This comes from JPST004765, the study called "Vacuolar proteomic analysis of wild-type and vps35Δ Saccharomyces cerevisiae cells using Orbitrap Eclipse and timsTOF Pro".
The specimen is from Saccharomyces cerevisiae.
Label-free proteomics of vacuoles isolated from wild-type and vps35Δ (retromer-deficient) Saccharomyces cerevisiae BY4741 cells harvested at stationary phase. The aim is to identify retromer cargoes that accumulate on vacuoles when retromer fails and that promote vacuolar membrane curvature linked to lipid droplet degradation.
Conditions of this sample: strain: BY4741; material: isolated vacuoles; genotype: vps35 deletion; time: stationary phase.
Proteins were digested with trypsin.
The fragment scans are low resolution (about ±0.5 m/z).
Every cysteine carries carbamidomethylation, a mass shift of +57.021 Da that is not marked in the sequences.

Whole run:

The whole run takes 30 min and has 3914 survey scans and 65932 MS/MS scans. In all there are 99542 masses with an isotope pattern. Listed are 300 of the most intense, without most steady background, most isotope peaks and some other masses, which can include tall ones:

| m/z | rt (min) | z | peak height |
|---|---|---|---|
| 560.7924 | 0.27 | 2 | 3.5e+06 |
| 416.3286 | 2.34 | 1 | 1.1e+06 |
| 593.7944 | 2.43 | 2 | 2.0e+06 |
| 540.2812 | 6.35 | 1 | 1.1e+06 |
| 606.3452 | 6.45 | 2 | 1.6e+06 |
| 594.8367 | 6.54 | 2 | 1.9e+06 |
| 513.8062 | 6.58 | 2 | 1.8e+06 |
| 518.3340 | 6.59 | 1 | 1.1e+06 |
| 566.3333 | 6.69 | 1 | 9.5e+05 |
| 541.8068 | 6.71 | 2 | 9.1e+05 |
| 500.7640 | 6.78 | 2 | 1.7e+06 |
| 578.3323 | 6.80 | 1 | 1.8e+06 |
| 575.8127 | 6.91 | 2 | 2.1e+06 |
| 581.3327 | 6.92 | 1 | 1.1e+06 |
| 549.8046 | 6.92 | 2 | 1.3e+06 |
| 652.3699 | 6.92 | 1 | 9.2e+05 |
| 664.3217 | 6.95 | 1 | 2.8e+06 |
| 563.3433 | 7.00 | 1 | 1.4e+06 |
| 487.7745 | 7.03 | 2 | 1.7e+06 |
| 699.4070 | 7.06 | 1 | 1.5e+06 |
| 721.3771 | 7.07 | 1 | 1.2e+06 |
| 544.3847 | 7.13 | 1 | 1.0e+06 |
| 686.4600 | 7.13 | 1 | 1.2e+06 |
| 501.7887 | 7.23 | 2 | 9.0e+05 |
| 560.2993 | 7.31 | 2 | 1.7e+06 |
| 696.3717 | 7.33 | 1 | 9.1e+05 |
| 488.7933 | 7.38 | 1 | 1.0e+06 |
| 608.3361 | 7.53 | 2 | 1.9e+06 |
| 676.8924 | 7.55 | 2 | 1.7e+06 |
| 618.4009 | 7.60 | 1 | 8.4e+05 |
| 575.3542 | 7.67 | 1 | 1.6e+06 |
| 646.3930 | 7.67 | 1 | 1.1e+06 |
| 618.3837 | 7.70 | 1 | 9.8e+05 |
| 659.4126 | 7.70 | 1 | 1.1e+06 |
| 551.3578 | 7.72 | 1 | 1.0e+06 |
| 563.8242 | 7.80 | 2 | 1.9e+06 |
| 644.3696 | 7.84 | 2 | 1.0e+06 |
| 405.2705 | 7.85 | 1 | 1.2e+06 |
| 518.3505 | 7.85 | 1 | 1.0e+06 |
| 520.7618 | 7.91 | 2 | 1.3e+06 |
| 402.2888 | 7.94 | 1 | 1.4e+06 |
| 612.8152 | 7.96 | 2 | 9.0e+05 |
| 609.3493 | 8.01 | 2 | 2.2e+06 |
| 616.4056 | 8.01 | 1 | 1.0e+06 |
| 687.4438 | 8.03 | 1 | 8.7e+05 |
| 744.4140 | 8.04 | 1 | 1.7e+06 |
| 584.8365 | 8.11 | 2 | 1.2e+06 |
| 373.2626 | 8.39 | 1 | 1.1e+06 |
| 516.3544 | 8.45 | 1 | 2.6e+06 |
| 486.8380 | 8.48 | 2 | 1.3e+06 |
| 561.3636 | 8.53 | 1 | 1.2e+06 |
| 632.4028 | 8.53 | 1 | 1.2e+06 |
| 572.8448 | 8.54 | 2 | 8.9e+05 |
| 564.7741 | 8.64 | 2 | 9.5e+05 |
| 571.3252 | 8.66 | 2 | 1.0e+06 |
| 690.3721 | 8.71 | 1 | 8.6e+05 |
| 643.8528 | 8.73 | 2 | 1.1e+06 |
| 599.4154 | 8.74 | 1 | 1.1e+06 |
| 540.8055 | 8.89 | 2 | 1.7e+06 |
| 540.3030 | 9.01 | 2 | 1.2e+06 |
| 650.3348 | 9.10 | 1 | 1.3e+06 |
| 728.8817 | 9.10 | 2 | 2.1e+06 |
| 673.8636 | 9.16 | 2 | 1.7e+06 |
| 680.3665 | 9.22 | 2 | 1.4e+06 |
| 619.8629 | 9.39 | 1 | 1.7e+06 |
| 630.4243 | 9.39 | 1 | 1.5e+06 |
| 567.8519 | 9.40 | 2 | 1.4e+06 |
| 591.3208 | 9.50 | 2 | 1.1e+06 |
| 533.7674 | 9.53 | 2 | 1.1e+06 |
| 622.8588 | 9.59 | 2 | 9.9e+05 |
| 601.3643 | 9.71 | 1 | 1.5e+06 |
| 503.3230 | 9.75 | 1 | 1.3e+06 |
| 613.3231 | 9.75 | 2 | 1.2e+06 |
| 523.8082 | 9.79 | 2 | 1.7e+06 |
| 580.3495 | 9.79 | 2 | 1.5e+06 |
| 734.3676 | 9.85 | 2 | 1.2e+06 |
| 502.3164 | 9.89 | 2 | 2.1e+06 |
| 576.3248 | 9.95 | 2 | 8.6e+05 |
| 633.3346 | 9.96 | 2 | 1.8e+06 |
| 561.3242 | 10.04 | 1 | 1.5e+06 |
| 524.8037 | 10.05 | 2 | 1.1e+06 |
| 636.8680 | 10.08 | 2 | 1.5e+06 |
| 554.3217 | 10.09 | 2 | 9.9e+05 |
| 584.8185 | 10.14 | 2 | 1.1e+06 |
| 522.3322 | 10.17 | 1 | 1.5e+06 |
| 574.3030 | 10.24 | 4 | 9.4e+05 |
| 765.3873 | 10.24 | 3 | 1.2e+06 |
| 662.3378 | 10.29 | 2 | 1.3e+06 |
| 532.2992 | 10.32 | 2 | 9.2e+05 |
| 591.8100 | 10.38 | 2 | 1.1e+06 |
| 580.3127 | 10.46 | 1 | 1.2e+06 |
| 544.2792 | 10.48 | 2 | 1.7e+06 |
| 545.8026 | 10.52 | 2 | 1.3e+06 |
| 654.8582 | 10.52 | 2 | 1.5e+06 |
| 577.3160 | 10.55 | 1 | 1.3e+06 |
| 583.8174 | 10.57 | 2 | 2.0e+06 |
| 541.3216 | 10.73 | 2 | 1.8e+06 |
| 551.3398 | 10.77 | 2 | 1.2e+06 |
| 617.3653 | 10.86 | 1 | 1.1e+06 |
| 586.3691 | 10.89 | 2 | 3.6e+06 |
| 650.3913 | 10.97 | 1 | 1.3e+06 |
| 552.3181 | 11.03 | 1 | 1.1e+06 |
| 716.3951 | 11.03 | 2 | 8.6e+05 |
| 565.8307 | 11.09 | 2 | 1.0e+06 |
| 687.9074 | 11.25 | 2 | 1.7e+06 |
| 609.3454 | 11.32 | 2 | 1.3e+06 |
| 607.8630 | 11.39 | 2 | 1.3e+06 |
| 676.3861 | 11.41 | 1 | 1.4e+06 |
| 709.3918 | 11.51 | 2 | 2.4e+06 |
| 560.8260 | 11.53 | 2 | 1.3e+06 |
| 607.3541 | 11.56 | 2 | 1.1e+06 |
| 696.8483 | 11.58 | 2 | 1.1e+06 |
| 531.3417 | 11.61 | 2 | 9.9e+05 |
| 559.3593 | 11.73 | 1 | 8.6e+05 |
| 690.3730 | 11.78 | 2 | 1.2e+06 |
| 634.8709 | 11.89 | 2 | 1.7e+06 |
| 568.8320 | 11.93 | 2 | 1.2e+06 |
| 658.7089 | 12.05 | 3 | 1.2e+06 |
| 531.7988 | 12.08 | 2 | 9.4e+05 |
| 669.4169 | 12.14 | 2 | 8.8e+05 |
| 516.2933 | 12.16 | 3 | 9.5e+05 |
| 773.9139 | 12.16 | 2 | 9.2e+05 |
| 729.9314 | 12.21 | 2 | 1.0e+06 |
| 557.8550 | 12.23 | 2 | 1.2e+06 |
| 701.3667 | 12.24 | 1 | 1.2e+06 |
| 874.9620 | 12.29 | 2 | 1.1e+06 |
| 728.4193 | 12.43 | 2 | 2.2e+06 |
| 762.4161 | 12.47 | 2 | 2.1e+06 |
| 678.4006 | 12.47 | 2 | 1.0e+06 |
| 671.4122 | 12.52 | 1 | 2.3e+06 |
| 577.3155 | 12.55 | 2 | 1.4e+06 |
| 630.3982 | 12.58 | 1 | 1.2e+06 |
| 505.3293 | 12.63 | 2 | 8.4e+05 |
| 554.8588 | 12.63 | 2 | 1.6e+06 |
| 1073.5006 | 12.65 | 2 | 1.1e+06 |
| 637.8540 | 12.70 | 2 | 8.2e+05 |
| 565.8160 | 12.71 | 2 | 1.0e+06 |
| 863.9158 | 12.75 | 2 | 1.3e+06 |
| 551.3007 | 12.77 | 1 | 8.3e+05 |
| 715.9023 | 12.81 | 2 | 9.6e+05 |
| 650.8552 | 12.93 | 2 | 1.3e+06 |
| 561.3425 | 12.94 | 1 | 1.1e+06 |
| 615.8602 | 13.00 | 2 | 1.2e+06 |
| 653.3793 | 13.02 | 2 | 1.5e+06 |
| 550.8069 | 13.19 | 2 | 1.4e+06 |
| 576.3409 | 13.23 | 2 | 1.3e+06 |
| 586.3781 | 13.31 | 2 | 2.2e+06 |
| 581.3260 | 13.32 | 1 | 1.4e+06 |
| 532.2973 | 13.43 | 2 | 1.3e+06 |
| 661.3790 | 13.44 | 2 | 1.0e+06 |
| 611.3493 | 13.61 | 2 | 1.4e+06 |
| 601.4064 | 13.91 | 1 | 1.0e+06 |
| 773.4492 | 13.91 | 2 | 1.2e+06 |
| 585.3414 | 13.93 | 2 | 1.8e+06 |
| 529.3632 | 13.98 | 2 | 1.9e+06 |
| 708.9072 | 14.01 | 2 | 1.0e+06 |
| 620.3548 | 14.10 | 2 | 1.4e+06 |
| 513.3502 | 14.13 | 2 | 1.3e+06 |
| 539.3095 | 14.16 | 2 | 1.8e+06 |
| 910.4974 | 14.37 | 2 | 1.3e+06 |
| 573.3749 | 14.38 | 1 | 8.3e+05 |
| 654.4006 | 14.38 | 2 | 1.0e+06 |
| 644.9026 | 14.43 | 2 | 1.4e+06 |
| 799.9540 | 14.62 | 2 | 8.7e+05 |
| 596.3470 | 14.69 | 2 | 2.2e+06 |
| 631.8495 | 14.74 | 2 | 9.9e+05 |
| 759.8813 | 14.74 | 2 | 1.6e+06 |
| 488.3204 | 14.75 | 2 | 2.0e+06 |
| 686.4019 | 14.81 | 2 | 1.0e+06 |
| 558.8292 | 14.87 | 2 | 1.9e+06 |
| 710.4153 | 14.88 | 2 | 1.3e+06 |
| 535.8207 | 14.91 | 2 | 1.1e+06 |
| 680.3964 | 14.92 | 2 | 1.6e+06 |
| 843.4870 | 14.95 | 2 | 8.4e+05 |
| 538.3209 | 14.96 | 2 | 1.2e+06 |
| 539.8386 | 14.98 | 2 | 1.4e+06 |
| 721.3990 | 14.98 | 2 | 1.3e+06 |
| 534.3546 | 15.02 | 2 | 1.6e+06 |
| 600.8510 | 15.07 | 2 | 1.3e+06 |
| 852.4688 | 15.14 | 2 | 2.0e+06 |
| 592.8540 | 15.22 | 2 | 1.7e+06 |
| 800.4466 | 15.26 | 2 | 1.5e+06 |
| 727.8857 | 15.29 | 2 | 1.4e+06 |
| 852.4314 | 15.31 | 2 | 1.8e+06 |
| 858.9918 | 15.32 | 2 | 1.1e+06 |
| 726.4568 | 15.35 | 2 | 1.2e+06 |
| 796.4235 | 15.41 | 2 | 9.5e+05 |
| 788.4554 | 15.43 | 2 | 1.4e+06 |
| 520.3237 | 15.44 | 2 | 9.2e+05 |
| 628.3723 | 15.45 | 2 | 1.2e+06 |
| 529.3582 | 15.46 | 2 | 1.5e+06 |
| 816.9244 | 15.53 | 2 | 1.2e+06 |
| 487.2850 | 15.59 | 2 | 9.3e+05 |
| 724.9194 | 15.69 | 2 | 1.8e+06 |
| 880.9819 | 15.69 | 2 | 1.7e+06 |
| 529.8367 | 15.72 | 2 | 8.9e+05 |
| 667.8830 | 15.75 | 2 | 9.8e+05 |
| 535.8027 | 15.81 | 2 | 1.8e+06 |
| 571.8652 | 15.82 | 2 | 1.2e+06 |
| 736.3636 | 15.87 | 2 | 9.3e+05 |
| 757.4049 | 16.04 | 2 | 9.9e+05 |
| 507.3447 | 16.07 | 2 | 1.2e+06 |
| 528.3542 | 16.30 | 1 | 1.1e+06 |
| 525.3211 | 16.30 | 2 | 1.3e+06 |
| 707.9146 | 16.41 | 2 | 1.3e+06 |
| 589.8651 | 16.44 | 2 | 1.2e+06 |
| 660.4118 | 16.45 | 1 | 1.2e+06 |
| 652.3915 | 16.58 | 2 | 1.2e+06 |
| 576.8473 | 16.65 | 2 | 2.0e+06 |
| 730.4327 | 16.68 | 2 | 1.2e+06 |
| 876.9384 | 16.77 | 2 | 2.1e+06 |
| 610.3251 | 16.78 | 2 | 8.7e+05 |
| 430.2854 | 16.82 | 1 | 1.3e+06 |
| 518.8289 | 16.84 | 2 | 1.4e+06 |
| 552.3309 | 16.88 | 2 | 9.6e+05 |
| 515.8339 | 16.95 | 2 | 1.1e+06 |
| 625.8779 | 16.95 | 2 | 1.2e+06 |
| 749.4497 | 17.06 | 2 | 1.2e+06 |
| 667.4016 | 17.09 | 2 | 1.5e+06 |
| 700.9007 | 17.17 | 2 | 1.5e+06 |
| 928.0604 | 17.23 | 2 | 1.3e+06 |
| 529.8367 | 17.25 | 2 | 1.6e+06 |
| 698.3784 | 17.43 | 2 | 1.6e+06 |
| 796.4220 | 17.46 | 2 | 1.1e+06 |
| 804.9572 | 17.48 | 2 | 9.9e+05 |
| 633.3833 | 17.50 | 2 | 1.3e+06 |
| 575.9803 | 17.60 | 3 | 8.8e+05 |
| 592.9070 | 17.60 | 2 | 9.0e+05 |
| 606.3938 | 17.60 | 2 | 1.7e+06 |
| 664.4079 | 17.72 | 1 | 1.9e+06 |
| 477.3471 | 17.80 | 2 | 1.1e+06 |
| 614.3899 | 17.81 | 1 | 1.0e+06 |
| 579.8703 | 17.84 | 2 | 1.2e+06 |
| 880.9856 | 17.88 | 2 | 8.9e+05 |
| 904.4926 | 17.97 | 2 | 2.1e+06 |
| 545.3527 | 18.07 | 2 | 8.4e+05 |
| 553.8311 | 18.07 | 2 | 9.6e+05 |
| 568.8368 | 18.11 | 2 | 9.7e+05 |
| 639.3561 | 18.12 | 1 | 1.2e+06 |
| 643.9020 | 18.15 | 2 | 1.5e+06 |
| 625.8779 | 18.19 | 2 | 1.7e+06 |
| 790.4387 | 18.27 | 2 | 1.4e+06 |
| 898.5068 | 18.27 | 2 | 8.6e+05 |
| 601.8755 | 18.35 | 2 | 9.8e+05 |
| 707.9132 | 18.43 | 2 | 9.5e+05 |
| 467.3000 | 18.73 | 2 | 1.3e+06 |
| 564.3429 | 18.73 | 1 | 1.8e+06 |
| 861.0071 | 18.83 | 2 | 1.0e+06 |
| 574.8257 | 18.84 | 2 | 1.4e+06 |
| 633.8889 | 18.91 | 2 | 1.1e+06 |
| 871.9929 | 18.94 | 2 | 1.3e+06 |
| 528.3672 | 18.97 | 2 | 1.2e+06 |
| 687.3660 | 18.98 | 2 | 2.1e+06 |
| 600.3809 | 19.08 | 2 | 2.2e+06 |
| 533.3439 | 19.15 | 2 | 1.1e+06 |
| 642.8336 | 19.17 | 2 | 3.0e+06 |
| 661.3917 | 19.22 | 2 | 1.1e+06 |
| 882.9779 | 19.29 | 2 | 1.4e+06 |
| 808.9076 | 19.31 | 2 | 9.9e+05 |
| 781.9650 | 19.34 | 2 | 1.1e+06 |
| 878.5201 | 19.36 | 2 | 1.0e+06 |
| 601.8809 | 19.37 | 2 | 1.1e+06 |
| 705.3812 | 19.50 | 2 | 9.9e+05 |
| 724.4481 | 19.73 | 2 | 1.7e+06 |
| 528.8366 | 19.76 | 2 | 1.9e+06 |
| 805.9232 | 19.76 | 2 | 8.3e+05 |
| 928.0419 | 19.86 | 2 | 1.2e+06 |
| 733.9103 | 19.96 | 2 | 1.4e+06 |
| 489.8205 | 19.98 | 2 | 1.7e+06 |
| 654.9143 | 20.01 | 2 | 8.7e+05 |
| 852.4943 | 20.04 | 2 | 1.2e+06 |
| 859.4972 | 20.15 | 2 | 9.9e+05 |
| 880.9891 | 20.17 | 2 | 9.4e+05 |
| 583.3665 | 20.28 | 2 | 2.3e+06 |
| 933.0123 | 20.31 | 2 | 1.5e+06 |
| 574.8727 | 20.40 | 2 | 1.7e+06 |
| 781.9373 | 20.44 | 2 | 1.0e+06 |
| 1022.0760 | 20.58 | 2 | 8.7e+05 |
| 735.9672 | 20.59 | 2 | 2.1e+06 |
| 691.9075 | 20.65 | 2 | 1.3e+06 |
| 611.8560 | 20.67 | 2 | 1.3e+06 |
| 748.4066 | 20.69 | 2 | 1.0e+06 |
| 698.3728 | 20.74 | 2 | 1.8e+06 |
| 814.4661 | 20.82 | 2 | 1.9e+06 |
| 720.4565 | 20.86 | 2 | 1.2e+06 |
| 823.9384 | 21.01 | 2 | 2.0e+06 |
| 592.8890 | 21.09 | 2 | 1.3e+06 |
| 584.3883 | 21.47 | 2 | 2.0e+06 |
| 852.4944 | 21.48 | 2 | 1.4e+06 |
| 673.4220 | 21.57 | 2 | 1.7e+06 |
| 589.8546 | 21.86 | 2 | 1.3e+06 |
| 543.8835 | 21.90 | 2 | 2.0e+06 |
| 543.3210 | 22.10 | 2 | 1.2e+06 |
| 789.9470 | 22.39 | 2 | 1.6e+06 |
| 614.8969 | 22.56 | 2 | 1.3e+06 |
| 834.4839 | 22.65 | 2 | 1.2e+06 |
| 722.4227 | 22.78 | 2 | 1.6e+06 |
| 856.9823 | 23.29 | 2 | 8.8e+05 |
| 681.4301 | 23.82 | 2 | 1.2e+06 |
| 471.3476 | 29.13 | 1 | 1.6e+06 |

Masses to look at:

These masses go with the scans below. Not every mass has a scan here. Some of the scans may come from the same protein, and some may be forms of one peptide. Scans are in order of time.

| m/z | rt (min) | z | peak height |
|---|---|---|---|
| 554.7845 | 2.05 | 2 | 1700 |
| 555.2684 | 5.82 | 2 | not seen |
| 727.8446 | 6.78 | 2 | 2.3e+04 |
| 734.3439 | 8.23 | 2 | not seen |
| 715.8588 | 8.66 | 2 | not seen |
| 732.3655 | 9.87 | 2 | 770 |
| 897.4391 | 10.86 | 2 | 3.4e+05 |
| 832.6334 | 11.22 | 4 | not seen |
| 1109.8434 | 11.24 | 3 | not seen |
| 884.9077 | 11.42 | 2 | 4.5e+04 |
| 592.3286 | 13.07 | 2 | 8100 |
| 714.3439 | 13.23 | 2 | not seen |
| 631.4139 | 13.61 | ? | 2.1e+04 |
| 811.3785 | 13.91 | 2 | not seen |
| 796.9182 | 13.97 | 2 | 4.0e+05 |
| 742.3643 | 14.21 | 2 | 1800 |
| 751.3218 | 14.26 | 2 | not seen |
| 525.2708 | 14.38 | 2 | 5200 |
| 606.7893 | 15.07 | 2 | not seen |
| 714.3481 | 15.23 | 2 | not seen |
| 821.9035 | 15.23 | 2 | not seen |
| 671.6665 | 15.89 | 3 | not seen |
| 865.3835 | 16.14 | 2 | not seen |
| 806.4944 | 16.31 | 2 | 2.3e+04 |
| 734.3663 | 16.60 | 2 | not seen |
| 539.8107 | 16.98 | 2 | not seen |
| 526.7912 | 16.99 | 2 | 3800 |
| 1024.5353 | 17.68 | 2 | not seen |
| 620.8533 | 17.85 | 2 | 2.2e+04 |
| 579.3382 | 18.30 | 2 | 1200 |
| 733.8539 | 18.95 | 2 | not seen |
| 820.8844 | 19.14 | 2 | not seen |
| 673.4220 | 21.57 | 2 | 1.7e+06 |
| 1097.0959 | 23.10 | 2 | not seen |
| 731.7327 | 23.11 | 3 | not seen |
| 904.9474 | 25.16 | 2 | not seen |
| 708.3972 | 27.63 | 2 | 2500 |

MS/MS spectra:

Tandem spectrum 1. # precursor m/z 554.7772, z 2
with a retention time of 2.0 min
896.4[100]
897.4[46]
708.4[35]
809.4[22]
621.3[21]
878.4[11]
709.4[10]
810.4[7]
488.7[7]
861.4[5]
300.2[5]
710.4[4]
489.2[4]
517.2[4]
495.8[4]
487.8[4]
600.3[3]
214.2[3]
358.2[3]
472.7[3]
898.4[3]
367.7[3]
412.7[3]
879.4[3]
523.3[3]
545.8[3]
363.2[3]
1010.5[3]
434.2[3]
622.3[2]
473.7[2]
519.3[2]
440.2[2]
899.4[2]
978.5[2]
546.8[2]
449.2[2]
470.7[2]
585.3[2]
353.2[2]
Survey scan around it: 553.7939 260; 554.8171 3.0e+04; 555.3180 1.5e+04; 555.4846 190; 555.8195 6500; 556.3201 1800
Assigned peaks:
363.2	y3
621.3	y6
708.4	y7
809.4	y8
896.4	y9
300.2	b3
878.4	y9-H2O
545.8	prec-H2O++
622.3	y6 iso1
709.4	y7 iso1
810.4	y8 iso1
897.4	y9 iso1
Candidate sequences:
1) VISTSGSNSEK, confident

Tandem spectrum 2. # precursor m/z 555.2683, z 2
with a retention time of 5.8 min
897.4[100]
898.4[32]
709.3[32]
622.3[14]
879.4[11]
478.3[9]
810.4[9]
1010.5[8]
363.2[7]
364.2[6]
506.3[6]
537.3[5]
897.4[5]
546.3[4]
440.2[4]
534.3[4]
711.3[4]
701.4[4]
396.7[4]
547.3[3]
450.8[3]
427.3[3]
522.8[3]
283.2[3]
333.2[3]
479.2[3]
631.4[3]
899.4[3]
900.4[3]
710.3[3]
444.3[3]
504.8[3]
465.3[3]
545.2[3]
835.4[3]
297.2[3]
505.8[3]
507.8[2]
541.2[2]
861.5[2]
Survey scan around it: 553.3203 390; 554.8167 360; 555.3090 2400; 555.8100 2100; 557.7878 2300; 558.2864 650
Assigned peaks:
363.2	y3
478.3	y4
622.3	y6
709.3	y7
810.4	y8
897.4	y9
1010.5	y10
545.2	b6
879.4	y9-H2O
546.3	prec-H2O++
479.2	y4 iso1
710.3	y7 iso1
898.4	y9 iso1
Candidate sequences:
1) VISTSGSN[Deamidated]SEK, fairly confident

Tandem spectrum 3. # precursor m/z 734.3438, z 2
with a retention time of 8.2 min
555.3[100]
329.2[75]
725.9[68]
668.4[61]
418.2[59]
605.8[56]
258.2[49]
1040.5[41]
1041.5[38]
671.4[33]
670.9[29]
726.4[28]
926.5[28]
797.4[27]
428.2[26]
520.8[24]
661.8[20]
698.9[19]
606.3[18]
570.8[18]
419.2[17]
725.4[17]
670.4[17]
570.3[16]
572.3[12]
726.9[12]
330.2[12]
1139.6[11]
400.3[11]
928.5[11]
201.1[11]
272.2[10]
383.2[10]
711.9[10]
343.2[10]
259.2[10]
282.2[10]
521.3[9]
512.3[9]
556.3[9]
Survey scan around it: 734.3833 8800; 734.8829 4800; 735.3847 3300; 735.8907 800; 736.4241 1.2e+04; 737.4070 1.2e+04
Assigned peaks:
418.2	y3
555.3	y4
668.4	y5
797.4	y6
926.5	y7
1040.5	y8
520.8	y8++
1139.6	y9
570.3	y9++
605.8	y10++
670.4	y11++
698.9	y12++
258.2	b3
329.2	b4
428.2	b5
671.4	b7
272.2	y2-NH3
400.3	a5 or y3-H2O
725.4	prec-H2O++
419.2	y3 iso1
556.3	y4 iso1
Candidate sequences:
1) AGEAVNEELHENR, confident

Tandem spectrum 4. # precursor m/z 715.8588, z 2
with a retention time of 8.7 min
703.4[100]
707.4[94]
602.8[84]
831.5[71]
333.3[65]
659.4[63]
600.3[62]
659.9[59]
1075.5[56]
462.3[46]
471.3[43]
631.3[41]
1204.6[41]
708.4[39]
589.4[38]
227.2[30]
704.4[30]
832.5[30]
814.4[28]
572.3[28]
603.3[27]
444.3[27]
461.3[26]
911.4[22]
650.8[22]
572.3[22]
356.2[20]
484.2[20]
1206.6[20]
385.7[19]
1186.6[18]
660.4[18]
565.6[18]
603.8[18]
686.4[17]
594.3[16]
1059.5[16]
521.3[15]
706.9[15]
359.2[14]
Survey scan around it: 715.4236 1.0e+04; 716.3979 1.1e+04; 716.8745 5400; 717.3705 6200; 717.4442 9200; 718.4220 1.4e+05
Assigned peaks:
333.3	y3
461.3	y4
589.4	y5
703.4	y6
831.5	y7
1075.5	y9
1204.6	y10
602.8	y10++
659.4	y11++
227.2	b2
356.2	b3
471.3	b4
600.3	b5
444.3	y4-NH3
686.4	y6-NH3
1186.6	y10-H2O
572.3	a5 or y5-NH3
814.4	y7-NH3 or a7
706.9	prec-H2O++
704.4	y6 iso1
832.5	y7 iso1
Candidate sequences:
1) ILEDEQNQQSVK, confident

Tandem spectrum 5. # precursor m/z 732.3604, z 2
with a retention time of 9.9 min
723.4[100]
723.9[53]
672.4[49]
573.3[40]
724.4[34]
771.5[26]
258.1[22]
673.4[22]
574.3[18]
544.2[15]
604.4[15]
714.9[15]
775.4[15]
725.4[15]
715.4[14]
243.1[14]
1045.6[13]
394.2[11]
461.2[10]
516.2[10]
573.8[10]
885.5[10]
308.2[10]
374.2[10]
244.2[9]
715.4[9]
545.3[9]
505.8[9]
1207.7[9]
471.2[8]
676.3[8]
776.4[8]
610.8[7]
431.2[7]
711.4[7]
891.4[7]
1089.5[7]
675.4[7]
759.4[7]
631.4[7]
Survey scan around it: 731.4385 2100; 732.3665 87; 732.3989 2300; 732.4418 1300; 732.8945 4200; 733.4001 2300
Assigned peaks:
244.2	y2
516.2	y5
573.3	y6
672.4	y7
771.5	y8
885.5	y9
258.1	b2
891.4	b8
461.2	b4-NH3
675.4	b6-H2O
676.3	b6-NH3
775.4	b7-NH3
1089.5	b11-NH3
723.4	prec-H2O++
673.4	y7 iso1
776.4	b7-NH3 iso1
Candidate sequences:
1) QEYGTNVVGGTNPK, confident

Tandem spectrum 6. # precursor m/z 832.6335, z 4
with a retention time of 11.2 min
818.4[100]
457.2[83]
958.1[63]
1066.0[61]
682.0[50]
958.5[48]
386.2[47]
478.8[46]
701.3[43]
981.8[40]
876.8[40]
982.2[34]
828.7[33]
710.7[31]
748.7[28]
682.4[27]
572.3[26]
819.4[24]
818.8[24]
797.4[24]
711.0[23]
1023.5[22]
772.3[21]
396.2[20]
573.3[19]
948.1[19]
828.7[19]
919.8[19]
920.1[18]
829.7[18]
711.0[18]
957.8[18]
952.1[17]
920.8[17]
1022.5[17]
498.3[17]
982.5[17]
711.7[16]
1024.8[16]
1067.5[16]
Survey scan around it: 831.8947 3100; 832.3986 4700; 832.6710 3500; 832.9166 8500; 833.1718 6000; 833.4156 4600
Assigned peaks:
478.8	y8++
682.0	y18+++
710.7	y19+++
748.7	y20+++
818.4	y22+++
876.8	y24+++
919.8	y25+++
958.1	y26+++
981.8	y27+++
386.2	b4
457.2	b5
572.3	b6
701.3	b7
1023.5	b29+++
1067.5	b11-H2O
Candidate sequences:
1) AADQADESSPLLSPSNSNHPSEHPQQDLNNK, fairly confident

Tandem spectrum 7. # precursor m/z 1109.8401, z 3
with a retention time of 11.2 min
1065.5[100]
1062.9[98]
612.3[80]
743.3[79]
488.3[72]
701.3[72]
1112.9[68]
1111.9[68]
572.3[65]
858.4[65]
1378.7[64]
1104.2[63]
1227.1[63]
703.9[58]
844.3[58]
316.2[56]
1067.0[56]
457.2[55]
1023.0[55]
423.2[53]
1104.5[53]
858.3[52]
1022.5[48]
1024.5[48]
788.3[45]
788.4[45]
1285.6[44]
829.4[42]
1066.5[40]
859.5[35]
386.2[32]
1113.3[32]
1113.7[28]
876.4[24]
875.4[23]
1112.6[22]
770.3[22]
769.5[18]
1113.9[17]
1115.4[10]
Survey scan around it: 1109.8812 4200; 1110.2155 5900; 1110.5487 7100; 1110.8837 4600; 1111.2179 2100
The same neutral mass as scan 6, in a different charge state and at about the same time. The peaks in common include scan 6's b4, b5, b6, b7 and y24+++.
Assigned peaks:
488.3	y4
859.5	y7
703.9	y12++
829.4	y14++
1065.5	y19++
1227.1	y22++
876.4	y24+++
1378.7	y25++
1024.5	y28+++
1062.9	y29+++
386.2	b4
457.2	b5
572.3	b6
701.3	b7
788.3	b8
875.4	b9
1285.6	b13
770.3	b8-H2O
858.4	b9-NH3
1104.2	prec-H2O+++
Candidate sequences:
1) AADQADESSPLLSPSNSNHPSEHPQQDLNNK, fairly confident

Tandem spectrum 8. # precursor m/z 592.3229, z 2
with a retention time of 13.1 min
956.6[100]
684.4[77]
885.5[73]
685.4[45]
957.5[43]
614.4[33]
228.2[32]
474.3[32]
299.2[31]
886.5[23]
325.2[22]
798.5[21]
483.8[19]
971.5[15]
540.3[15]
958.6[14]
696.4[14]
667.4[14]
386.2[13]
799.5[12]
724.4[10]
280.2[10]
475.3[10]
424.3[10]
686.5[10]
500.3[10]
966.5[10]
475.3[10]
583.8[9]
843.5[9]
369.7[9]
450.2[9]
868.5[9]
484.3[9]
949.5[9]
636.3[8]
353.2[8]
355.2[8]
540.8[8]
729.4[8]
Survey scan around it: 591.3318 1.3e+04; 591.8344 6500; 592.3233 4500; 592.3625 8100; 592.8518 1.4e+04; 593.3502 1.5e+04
Assigned peaks:
474.3	y4
684.4	y6
798.5	y7
885.5	y8
956.6	y9
228.2	b2
299.2	b3
386.2	b4
500.3	b5
667.4	y6-NH3
868.5	y8-NH3
475.3	y4 iso1
685.4	y6 iso1
799.5	y7 iso1
886.5	y8 iso1
957.5	y9 iso1
Candidate sequences:
1) NLASNPLNVNK, confident

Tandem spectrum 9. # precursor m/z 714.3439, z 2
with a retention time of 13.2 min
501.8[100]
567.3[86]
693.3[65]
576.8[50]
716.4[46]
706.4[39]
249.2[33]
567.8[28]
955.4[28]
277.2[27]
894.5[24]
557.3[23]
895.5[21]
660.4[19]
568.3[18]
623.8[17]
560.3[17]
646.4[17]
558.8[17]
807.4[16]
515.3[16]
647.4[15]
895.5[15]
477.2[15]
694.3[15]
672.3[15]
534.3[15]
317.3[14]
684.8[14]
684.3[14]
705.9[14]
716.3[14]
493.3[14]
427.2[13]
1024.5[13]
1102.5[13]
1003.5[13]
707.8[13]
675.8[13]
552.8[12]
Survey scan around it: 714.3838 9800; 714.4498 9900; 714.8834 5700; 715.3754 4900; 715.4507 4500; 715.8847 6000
Assigned peaks:
317.3	y3
660.4	y6
807.4	y7
894.5	y8
277.2	b2
534.3	b4
567.3	y10-H2O++
249.2	a2
Candidate sequences:
1) YIQESFDNNGLK, fairly confident

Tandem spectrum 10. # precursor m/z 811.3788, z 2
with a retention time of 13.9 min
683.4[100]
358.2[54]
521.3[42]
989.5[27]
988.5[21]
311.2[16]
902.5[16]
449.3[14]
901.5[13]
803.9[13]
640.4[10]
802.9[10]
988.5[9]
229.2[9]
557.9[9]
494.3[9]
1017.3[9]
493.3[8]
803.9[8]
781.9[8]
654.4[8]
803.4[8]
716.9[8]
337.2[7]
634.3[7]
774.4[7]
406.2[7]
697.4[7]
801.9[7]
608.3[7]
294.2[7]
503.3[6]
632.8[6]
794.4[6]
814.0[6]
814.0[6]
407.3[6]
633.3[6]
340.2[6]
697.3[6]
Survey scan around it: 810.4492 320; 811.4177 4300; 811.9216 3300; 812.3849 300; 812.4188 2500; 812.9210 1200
Assigned peaks:
449.3	y5
683.4	y7
901.5	y9
988.5	y10
632.8	y12++
697.4	y13++
229.2	b2
358.2	b3
521.3	b4
634.3	b5
340.2	b3-H2O
503.3	b4-H2O
493.3	a4
Candidate sequences:
1) DLEYISSMPHGSGTK, confident

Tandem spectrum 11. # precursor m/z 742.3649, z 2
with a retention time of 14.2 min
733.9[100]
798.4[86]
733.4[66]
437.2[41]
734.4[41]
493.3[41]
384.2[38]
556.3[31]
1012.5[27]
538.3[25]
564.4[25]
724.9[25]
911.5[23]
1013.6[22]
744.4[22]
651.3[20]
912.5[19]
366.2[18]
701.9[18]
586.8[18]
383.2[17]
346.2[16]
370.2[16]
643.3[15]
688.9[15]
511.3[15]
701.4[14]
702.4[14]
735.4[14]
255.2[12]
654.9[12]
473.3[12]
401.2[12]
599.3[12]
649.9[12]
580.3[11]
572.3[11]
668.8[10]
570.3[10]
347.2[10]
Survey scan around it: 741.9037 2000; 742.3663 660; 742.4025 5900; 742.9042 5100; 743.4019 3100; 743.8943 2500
Assigned peaks:
346.2	y4
493.3	y5
564.4	y6
798.4	y8
911.5	y9
1012.5	y10
649.9	y14++
401.2	b5
383.2	b5-H2O
384.2	b5-NH3
556.3	b7-NH3
733.4	prec-H2O++
Candidate sequences:
1) QGAGSATLSM[Oxidation]AFAGAK, confident

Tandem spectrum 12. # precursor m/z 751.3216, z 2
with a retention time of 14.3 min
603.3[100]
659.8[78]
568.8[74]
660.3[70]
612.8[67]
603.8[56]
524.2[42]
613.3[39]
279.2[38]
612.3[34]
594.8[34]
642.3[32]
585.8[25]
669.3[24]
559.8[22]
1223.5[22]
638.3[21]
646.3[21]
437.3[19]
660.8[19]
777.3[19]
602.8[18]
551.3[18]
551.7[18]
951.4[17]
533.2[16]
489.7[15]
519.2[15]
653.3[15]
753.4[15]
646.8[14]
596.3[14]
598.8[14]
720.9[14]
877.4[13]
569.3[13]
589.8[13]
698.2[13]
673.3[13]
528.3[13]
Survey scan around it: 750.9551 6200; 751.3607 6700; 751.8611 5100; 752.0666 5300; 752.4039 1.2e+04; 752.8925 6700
Assigned peaks:
279.2	y2
437.3	y4
551.3	y5
638.3	y6
603.3	b5
777.3	b7
951.4	b9
568.8	b11++
1223.5	b12
612.3	b12++
673.3	b6-NH3
533.2	b10++ or y5-H2O
Candidate sequences:
1) SDDRESSSSNASLF, confident

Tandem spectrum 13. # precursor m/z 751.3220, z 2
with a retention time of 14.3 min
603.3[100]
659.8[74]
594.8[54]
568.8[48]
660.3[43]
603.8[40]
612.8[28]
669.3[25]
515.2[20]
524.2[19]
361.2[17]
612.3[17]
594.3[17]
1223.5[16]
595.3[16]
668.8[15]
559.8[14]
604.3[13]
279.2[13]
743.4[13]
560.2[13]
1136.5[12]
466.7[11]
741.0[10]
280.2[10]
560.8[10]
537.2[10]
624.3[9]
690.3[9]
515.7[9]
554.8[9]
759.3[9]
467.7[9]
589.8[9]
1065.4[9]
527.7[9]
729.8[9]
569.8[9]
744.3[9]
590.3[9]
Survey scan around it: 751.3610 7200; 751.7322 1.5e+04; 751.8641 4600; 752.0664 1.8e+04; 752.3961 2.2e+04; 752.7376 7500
Same precursor as scan 12 and at about the same time. Shared peaks include that scan's b5, b11++, b12, b12++ and y2.
Assigned peaks:
279.2	y2
603.3	b5
690.3	b6
1065.4	b10
1136.5	b11
568.8	b11++
1223.5	b12
612.3	b12++
668.8	b13++
759.3	b7-H2O
Candidate sequences:
1) SDDRESSSSNASLF, fairly confident

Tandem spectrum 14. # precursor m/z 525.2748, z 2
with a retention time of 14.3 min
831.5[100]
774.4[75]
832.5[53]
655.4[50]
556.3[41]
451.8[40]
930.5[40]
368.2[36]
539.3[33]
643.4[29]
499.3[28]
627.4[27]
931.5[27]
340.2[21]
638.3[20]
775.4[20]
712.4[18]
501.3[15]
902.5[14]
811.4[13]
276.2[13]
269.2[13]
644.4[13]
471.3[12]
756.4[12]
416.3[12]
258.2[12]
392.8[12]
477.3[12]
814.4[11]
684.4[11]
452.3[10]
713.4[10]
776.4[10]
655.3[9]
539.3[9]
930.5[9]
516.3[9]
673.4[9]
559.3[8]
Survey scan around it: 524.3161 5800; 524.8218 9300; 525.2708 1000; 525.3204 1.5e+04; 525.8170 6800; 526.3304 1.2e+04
Assigned peaks:
774.4	y8
902.5	y9
451.8	y9++
643.4	b6
831.5	b8
416.3	b8++
930.5	b9
814.4	b8-NH3
258.2	b2-H2O or y3-H2O
276.2	y3 or b2
756.4	b7-H2O or y8-H2O
644.4	b6 iso1
775.4	y8 iso1
832.5	b8 iso1
931.5	b9 iso1
Candidate sequences:
1) FKPGNVMGVT, confident

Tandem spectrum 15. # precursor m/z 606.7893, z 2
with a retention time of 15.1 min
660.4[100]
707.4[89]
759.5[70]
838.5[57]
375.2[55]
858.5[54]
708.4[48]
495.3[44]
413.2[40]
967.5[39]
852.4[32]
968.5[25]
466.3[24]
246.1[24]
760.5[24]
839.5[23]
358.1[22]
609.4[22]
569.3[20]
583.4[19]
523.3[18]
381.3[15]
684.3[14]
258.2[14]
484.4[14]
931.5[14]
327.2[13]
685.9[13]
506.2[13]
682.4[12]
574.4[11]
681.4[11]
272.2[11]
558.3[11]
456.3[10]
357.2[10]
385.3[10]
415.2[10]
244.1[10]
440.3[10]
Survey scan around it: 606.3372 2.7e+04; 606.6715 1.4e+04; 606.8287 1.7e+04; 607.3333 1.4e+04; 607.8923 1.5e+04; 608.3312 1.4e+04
Assigned peaks:
381.3	y3
495.3	y4
707.4	y6
838.5	y7
967.5	y8
484.4	y8++
246.1	b2
375.2	b3
506.2	b4
357.2	b3-H2O
358.1	b3-NH3
708.4	y6 iso1
839.5	y7 iso1
968.5	y8 iso1
Candidate sequences:
1) MNEMVLNYAK, confident

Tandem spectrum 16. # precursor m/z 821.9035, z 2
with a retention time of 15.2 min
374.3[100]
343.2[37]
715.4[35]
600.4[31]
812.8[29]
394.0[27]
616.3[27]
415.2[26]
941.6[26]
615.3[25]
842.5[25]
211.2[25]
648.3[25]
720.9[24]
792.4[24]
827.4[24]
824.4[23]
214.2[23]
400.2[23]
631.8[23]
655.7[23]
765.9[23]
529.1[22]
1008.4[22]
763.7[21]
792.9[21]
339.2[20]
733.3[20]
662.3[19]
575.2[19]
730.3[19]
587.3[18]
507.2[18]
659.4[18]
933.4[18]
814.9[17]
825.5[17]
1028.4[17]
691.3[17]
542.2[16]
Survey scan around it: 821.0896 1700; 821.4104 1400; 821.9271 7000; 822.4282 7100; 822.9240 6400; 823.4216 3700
Assigned peaks:
374.3	y3
600.4	y5
842.5	y7
941.6	y8
715.4	y12++
214.2	b2
343.2	b3
587.3	b5
812.8	prec-H2O++
Candidate sequences:
1) NVEDEDVNQIIQAR, confident

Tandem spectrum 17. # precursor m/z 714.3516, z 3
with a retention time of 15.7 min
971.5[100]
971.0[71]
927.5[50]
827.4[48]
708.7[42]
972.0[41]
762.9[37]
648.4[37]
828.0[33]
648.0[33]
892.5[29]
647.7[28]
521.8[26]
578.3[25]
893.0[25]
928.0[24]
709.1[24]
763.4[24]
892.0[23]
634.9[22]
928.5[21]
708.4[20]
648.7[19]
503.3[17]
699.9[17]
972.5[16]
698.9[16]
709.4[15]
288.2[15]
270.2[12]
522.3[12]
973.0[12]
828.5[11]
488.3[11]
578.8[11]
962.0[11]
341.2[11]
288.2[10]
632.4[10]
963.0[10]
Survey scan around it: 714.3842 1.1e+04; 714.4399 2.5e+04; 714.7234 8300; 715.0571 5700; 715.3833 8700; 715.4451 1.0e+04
Assigned peaks:
503.3	y4
632.4	y5
521.8	y9++
578.3	y10++
634.9	y11++
698.9	y12++
762.9	y13++
827.4	y14++
892.0	y15++
927.5	y16++
971.0	y17++
648.0	y17+++
288.2	b3
488.3	b5
270.2	b3-H2O
341.2	b4-H2O
708.7	prec-H2O+++
Candidate sequences:
1) SLSAEEQQLLSDHAELSRQ, confident

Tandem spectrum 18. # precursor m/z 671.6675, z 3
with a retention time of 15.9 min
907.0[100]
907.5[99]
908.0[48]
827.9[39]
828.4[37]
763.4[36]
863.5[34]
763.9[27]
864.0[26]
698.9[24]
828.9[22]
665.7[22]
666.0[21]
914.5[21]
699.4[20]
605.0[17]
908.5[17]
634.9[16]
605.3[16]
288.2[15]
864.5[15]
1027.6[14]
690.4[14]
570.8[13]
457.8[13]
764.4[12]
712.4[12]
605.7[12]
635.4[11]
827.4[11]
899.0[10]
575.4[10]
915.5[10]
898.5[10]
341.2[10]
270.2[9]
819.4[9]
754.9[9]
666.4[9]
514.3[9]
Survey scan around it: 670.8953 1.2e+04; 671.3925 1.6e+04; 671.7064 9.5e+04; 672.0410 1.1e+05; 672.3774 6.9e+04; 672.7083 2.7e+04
Compared with scan 17, the neutral mass is about 128.05 Da lighter. The peaks in common include that scan's b3. Shifted by that mass, divided by the ion's charge: that scan's y9++ to 457.8 (y8++ here), y10++ to 514.3 (y9++ here), y11++ to 570.8 (y10++ here), y12++ to 634.9 (y11++ here), y13++ to 698.9 (y12++ here).
Assigned peaks:
575.4	y5
712.4	y6
827.4	y7
914.5	y8
457.8	y8++
1027.6	y9
514.3	y9++
570.8	y10++
634.9	y11++
698.9	y12++
763.4	y13++
827.9	y14++
863.5	y15++
907.0	y16++
605.3	y16+++
288.2	b3
270.2	b3-H2O
341.2	b4-H2O
665.7	prec-H2O+++
915.5	y8 iso1
Candidate sequences:
1) SLSAEEQQLLSDHAELSR, confident

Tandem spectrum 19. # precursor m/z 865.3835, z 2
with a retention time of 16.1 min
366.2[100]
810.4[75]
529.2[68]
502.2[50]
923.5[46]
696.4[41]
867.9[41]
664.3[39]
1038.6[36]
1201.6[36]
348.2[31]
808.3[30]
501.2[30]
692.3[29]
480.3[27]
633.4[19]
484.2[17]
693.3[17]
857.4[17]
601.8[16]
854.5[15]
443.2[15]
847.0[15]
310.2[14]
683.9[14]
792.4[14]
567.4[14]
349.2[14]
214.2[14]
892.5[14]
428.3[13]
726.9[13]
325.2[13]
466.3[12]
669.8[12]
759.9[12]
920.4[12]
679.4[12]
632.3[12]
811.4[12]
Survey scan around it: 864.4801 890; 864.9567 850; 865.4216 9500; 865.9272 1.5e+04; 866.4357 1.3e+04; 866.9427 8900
Assigned peaks:
310.2	y2
480.3	y4
567.4	y5
696.4	y6
810.4	y7
923.5	y8
1038.6	y9
1201.6	y10
366.2	b3
529.2	b4
692.3	b5
920.4	b7
679.4	y6-NH3
792.4	y7-H2O
348.2	b3-H2O
501.2	a4
664.3	a5
811.4	y7 iso1
Candidate sequences:
1) YSDYYDLNESGLYK, confident

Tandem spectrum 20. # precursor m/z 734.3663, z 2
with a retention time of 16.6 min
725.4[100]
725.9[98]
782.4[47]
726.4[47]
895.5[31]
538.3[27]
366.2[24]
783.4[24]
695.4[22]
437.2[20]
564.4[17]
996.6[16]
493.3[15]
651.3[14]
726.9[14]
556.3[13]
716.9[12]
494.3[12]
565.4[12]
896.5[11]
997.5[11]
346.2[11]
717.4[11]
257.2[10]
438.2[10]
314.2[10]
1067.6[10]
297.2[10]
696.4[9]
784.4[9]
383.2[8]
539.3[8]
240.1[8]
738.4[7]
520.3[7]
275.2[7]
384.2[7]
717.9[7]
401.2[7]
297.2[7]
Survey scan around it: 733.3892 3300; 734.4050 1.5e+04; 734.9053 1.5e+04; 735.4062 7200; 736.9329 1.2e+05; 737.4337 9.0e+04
Relative to scan 11, this peptide measures about 16.00 Da lighter. The peaks in common include that scan's b5, y4, y5 and y6. Moved by the same mass: scan 11's y8 to 782.4, y9 to 895.5, y10 to 996.6.
Assigned peaks:
275.2	y3
346.2	y4
493.3	y5
564.4	y6
695.4	y7
782.4	y8
895.5	y9
996.6	y10
1067.6	y11
257.2	b3
314.2	b4
401.2	b5
240.1	b3-NH3
297.2	b4-NH3
383.2	b5-H2O
556.3	b7-NH3
725.4	prec-H2O++
696.4	y7 iso1
783.4	y8 iso1
896.5	y9 iso1
997.5	y10 iso1
Candidate sequences:
1) QGAGSATLSMAFAGAK, confident

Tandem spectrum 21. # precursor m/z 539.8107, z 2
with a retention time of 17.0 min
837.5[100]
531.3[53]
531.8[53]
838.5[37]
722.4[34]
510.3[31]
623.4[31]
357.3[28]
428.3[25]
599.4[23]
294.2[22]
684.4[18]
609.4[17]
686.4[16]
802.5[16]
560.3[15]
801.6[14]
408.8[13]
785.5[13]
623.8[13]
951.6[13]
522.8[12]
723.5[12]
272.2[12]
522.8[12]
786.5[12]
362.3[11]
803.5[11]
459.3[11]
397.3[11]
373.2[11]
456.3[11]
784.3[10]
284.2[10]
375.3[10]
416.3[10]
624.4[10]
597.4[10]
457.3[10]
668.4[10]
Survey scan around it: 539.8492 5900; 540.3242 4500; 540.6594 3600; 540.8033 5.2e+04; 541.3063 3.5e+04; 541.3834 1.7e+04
Assigned peaks:
294.2	y2
510.3	y4
623.4	y5
722.4	y6
837.5	y7
357.3	b3
456.3	b4
684.4	b6
785.5	b7
428.3	a4
723.5	y6 iso1
838.5	y7 iso1
Candidate sequences:
1) KLDVLDTFK, confident

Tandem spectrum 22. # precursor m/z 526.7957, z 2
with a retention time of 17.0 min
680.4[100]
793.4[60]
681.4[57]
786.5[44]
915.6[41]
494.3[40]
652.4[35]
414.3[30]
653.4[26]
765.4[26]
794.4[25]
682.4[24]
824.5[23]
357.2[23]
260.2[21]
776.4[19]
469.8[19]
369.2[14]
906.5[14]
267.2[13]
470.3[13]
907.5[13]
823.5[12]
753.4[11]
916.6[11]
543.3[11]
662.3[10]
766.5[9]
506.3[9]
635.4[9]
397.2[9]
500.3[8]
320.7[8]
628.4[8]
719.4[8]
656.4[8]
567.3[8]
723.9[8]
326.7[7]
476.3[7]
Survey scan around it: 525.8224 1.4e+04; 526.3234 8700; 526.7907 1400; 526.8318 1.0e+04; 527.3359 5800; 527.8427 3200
Assigned peaks:
260.2	y2
786.5	y6
915.6	y7
267.2	b2
494.3	b4
680.4	b5
793.4	b6
397.2	b6++
906.5	b7
656.4	y5-NH3
476.3	b4-H2O
662.3	b5-H2O
776.4	b6-NH3
765.4	a6
681.4	b5 iso1
794.4	b6 iso1
916.6	y7 iso1
Candidate sequences:
1) HELNWLIK, confident

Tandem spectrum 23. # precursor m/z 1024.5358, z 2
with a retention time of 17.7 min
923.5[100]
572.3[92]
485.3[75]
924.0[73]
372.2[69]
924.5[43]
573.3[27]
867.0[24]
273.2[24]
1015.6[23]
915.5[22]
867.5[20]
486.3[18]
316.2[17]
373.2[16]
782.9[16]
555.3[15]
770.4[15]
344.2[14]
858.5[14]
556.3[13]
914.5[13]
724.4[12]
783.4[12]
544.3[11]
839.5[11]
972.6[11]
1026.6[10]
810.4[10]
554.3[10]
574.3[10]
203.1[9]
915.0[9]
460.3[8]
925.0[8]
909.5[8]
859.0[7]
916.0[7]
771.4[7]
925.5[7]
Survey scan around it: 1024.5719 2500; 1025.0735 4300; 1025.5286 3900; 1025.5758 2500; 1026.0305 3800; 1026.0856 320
Assigned peaks:
203.1	y2
316.2	y3
724.4	y7
924.0	y18++
273.2	b3
372.2	b4
485.3	b5
572.3	b6
770.4	b8
867.5	b9
810.4	b16++
867.0	b17++
923.5	b18++
554.3	b6-H2O
555.3	b6-NH3
344.2	a4
544.3	a6
839.5	a9
1015.6	prec-H2O++
373.2	b4 iso1
486.3	b5 iso1
573.3	b6 iso1
771.4	b8 iso1
Candidate sequences:
1) SNAVLSPTPQVTEHGTIIPS, confident

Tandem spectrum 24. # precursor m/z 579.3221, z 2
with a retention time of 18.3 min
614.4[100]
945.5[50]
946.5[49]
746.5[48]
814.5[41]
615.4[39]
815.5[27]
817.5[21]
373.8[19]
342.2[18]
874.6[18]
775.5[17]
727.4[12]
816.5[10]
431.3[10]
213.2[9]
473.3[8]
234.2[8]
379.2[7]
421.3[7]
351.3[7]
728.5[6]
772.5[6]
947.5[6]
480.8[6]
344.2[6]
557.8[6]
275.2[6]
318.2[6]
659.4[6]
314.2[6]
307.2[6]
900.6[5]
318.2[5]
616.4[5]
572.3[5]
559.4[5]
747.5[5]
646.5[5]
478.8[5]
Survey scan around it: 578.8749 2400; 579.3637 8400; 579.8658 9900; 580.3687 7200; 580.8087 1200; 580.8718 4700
Assigned peaks:
614.4	y5
727.4	y6
814.5	y7
945.5	y8
473.3	y8++
213.2	b2
344.2	b3
431.3	b4
615.4	y5 iso1
728.5	y6 iso1
815.5	y7 iso1
Candidate sequences:
1) IVMSLPLNDR, fairly confident

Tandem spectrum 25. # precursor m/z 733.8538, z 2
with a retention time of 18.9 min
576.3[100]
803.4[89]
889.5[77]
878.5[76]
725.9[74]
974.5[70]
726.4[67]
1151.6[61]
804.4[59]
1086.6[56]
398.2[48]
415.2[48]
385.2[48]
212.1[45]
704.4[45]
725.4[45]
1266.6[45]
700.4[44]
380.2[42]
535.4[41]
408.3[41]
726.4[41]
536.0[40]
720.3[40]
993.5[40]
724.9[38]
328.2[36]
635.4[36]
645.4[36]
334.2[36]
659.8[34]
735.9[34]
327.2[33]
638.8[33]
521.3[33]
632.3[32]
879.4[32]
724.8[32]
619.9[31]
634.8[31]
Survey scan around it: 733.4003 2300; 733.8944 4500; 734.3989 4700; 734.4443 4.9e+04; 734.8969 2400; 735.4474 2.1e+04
Assigned peaks:
535.4	y4
878.5	y7
993.5	y8
1151.6	y10
576.3	y10++
1266.6	y11
704.4	b7
385.2	b4-H2O
724.9	prec-H2O++
879.4	y7 iso1
Candidate sequences:
1) SIDSADDLDQFIK, confident

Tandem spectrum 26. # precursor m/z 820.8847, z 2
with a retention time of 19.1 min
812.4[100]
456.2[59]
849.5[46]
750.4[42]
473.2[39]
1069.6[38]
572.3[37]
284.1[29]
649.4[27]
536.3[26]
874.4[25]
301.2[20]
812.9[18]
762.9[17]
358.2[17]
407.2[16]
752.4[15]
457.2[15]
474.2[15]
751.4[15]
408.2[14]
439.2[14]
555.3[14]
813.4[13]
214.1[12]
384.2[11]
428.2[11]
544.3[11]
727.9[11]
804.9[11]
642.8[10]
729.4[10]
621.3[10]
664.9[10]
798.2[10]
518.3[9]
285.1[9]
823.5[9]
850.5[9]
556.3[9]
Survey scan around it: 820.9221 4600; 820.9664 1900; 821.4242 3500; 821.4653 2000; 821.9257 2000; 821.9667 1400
Assigned peaks:
407.2	y3
536.3	y4
649.4	y5
750.4	y6
849.5	y7
1069.6	y9
727.9	y13++
301.2	b2
358.2	b3
473.2	b4
572.3	b5
518.3	y4-H2O
284.1	b2-NH3
456.2	b4-NH3
555.3	b5-NH3
874.4	b8-NH3
544.3	a5
457.2	b4-NH3 iso1
474.2	b4 iso1
751.4	y6 iso1
850.5	y7 iso1
Candidate sequences:
1) WNGDVGYVTLEEMK, confident

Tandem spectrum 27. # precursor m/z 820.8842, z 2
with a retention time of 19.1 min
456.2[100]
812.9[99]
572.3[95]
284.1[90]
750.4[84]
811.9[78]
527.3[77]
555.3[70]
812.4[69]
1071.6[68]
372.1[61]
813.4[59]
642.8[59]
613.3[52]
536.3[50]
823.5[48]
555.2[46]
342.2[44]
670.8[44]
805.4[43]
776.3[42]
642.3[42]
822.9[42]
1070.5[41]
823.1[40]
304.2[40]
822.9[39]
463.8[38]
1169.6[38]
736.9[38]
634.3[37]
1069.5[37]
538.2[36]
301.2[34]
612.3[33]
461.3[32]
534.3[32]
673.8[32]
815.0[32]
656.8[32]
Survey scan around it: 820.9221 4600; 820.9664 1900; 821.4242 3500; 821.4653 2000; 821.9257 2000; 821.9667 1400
Same precursor as scan 26 and at about the same time. Recurring here: scan 26's b2, b5, y4, y6 and y9.
Assigned peaks:
536.3	y4
750.4	y6
1069.5	y9
642.3	y11++
670.8	y12++
301.2	b2
572.3	b5
284.1	b2-NH3
456.2	b4-NH3
555.3	b5-NH3
612.3	b6-NH3
811.9	prec-H2O++
Candidate sequences:
1) WNGDVGYVTLEEMK, fairly confident

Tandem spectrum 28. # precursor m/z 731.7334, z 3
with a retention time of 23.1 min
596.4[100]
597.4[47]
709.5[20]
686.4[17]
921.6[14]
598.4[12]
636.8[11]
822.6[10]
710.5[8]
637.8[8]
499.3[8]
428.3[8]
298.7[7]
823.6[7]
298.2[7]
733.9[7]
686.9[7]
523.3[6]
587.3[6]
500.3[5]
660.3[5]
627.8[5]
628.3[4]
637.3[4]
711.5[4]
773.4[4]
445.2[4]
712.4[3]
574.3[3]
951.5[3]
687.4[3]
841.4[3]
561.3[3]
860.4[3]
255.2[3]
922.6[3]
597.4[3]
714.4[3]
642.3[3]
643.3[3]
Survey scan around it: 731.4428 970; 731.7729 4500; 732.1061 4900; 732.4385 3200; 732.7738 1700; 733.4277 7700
Assigned peaks:
428.3	y4
499.3	y5
596.4	y6
298.7	y6++
709.5	y7
822.6	y8
921.6	y9
445.2	b4
660.3	b6
773.4	b7
860.4	b8
523.3	b10++
587.3	b11++
636.8	b12++
686.4	b13++
255.2	y2-NH3
298.2	b3-H2O
642.3	b6-H2O
627.8	b12-H2O++
733.9	b14-H2O++
597.4	y6 iso1
710.5	y7 iso1
922.6	y9 iso1
Candidate sequences:
1) DSIENTLSNAQVVLIPAGVPR, confident

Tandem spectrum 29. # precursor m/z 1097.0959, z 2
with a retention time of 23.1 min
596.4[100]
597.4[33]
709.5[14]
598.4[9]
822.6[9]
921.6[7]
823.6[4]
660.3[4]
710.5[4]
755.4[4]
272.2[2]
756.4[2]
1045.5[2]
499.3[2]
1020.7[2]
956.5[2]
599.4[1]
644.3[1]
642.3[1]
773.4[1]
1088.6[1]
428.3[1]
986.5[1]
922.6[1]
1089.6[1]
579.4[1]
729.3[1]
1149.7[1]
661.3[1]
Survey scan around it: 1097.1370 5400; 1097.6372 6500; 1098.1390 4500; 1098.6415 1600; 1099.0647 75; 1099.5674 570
Same neutral mass as scan 28, in a different charge state and at about the same time. Recurring here: that scan's b6, b7, y4, y5, y6, y7, y8 and y9.
Assigned peaks:
272.2	y2
428.3	y4
499.3	y5
596.4	y6
709.5	y7
822.6	y8
921.6	y9
660.3	b6
773.4	b7
1045.5	b10
642.3	b6-H2O
755.4	b7-H2O
956.5	b9-H2O
597.4	y6 iso1
661.3	b6 iso1
710.5	y7 iso1
823.6	y8 iso1
922.6	y9 iso1
Candidate sequences:
1) DSIENTLSNAQVVLIPAGVPR, confident

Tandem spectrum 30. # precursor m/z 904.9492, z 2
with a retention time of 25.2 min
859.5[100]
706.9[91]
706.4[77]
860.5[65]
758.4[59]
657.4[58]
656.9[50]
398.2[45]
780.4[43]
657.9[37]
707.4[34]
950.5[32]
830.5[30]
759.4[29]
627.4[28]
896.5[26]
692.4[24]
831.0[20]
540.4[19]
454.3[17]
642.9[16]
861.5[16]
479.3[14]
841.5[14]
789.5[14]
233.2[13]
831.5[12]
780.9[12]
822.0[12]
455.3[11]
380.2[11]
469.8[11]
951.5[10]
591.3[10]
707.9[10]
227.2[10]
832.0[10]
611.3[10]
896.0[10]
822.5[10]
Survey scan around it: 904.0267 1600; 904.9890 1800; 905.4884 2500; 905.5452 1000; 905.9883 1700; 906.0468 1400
Assigned peaks:
398.2	y3
611.3	y5
950.5	y8
627.4	b5
758.4	b6
859.5	b7
656.9	b11++
706.4	b12++
830.5	b14++
233.2	y2-H2O
380.2	y3-H2O
479.3	y4-H2O
841.5	b7-H2O
896.0	prec-H2O++
759.4	b6 iso1
860.5	b7 iso1
951.5	y8 iso1
Candidate sequences:
1) RVEEIMTPIENVFTM, confident

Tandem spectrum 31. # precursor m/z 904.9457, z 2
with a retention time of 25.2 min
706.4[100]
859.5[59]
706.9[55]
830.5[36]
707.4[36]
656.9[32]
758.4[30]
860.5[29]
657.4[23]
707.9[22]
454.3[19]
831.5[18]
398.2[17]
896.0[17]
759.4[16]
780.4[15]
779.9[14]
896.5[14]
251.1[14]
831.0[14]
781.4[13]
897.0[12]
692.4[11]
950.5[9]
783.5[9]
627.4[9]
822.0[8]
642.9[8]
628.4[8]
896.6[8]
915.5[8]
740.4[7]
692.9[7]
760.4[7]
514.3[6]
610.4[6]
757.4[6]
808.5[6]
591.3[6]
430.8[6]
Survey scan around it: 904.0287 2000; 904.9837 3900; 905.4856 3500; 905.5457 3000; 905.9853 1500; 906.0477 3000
The same precursor as scan 30 and at about the same time. Shared peaks include that scan's b5, b6, b7, b11++, b12++, b14++, y3 and y8.
Assigned peaks:
251.1	y2
398.2	y3
950.5	y8
514.3	b4
627.4	b5
758.4	b6
859.5	b7
656.9	b11++
706.4	b12++
779.9	b13++
830.5	b14++
610.4	b5-NH3
896.0	prec-H2O++
759.4	b6 iso1
860.5	b7 iso1
Candidate sequences:
1) RVEEIMTPIENVFTM, confident

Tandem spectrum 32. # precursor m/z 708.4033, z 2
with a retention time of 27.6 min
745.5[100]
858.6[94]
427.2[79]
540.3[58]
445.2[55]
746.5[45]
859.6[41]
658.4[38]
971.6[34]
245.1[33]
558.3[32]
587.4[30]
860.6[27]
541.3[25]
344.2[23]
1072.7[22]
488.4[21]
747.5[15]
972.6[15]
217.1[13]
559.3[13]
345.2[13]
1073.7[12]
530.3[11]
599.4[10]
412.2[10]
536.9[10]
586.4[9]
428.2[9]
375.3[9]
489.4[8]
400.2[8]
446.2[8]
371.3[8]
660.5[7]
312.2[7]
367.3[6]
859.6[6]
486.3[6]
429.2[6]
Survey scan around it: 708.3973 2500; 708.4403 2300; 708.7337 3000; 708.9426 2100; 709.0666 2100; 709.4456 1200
Assigned peaks:
375.3	y3
488.4	y4
587.4	y5
658.4	y6
745.5	y7
858.6	y8
971.6	y9
486.3	y9++
1072.7	y10
536.9	y10++
586.4	y11++
245.1	b2
344.2	b3
445.2	b4
558.3	b5
427.2	b4-H2O
540.3	b5-H2O
217.1	a2
530.3	a5
428.2	b4-H2O iso1
446.2	b4 iso1
489.4	y4 iso1
541.3	b5-H2O iso1
559.3	b5 iso1
746.5	y7 iso1
859.6	y8 iso1
972.6	y9 iso1
1073.7	y10 iso1
Candidate sequences:
1) DEVTIISAVLDLK, confident

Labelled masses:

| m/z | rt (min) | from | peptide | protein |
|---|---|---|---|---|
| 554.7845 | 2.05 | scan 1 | VISTSGSNSEK | MAM3 |
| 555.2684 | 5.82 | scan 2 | VISTSGSN[Deamidated]SEK | MAM3 |
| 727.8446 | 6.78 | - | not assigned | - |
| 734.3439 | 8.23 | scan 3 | AGEAVNEELHENR | HFI1 |
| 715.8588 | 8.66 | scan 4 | ILEDEQNQQSVK | TRE2 |
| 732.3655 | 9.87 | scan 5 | QEYGTNVVGGTNPK | LSC1 |
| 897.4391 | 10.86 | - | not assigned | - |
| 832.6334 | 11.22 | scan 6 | AADQADESSPLLSPSNSNHPSEHPQQDLNNK | MAM3 |
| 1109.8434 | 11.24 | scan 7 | AADQADESSPLLSPSNSNHPSEHPQQDLNNK | MAM3 |
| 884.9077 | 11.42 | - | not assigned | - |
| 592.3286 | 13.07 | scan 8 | NLASNPLNVNK | MAM3 |
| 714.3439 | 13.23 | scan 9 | YIQESFDNNGLK | TRE2 |
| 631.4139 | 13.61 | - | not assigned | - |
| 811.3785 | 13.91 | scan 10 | DLEYISSMPHGSGTK | TRE2 |
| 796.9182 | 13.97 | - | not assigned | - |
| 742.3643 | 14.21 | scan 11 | QGAGSATLSM[Oxidation]AFAGAK | MDH3 |
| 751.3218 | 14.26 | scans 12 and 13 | SDDRESSSSNASLF | MAM3 |
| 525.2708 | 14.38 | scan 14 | FKPGNVMGVT | MDH3 |
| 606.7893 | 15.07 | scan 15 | MNEMVLNYAK | AIM33 |
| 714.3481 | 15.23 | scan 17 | SLSAEEQQLLSDHAELSRQ | MAM3 |
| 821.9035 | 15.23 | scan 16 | NVEDEDVNQIIQAR | DNF3 |
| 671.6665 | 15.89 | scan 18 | SLSAEEQQLLSDHAELSR | MAM3 |
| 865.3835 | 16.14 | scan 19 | YSDYYDLNESGLYK | HFI1 |
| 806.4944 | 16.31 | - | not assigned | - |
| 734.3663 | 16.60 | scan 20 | QGAGSATLSMAFAGAK | MDH3 |
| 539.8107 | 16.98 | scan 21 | KLDVLDTFK | ADE12 |
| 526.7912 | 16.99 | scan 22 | HELNWLIK | HFI1 |
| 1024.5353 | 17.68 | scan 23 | SNAVLSPTPQVTEHGTIIPS | MAM3 |
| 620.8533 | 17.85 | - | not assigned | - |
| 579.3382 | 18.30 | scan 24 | IVMSLPLNDR | HFI1 |
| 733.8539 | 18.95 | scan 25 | SIDSADDLDQFIK | SRN2 |
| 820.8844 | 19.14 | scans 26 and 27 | WNGDVGYVTLEEMK | AIM33 |
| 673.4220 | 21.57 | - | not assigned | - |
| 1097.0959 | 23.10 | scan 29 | DSIENTLSNAQVVLIPAGVPR | MDH3 |
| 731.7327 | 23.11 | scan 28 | DSIENTLSNAQVVLIPAGVPR | MDH3 |
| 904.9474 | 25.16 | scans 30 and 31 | RVEEIMTPIENVFTM | MAM3 |
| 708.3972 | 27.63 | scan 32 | DEVTIISAVLDLK | MAM3 |

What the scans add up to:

- Scans 1, 2, 6, 7, 8, 12, 13, 17, 18, 23, 30, 31 and 32: 9 peptides of Protein MAM3 (MAM3, Q12296). These scans cover residues 95-105, 239-251, 254-268, 427-457, 470-500, 536-554 and 652-665 of its 706 residues.
- Scans 3, 19, 22 and 24: 4 peptides of SAGA complex subunit HFI1 (HFI1, Q12060). These scans cover residues 184-193, 323-336, 391-403 and 475-482 of its 488 residues.
- Scans 4, 9 and 10: 3 peptides of Putative zinc metalloprotease TRE2 (TRE2, Q08693). These scans cover residues 179-193, 201-212 and 612-623 of its 809 residues.
- Scans 11, 14, 20, 28 and 29: 3 peptides of Malate dehydrogenase, peroxisomal (MDH3, P32419). These scans cover residues 60-80, 137-146 and 228-243 of its 343 residues.
- Scans 15, 26 and 27: 2 peptides of Uncharacterized oxidoreductase AIM33 (AIM33, Q04516). These scans cover residues 250-263 and 283-292 of its 312 residues.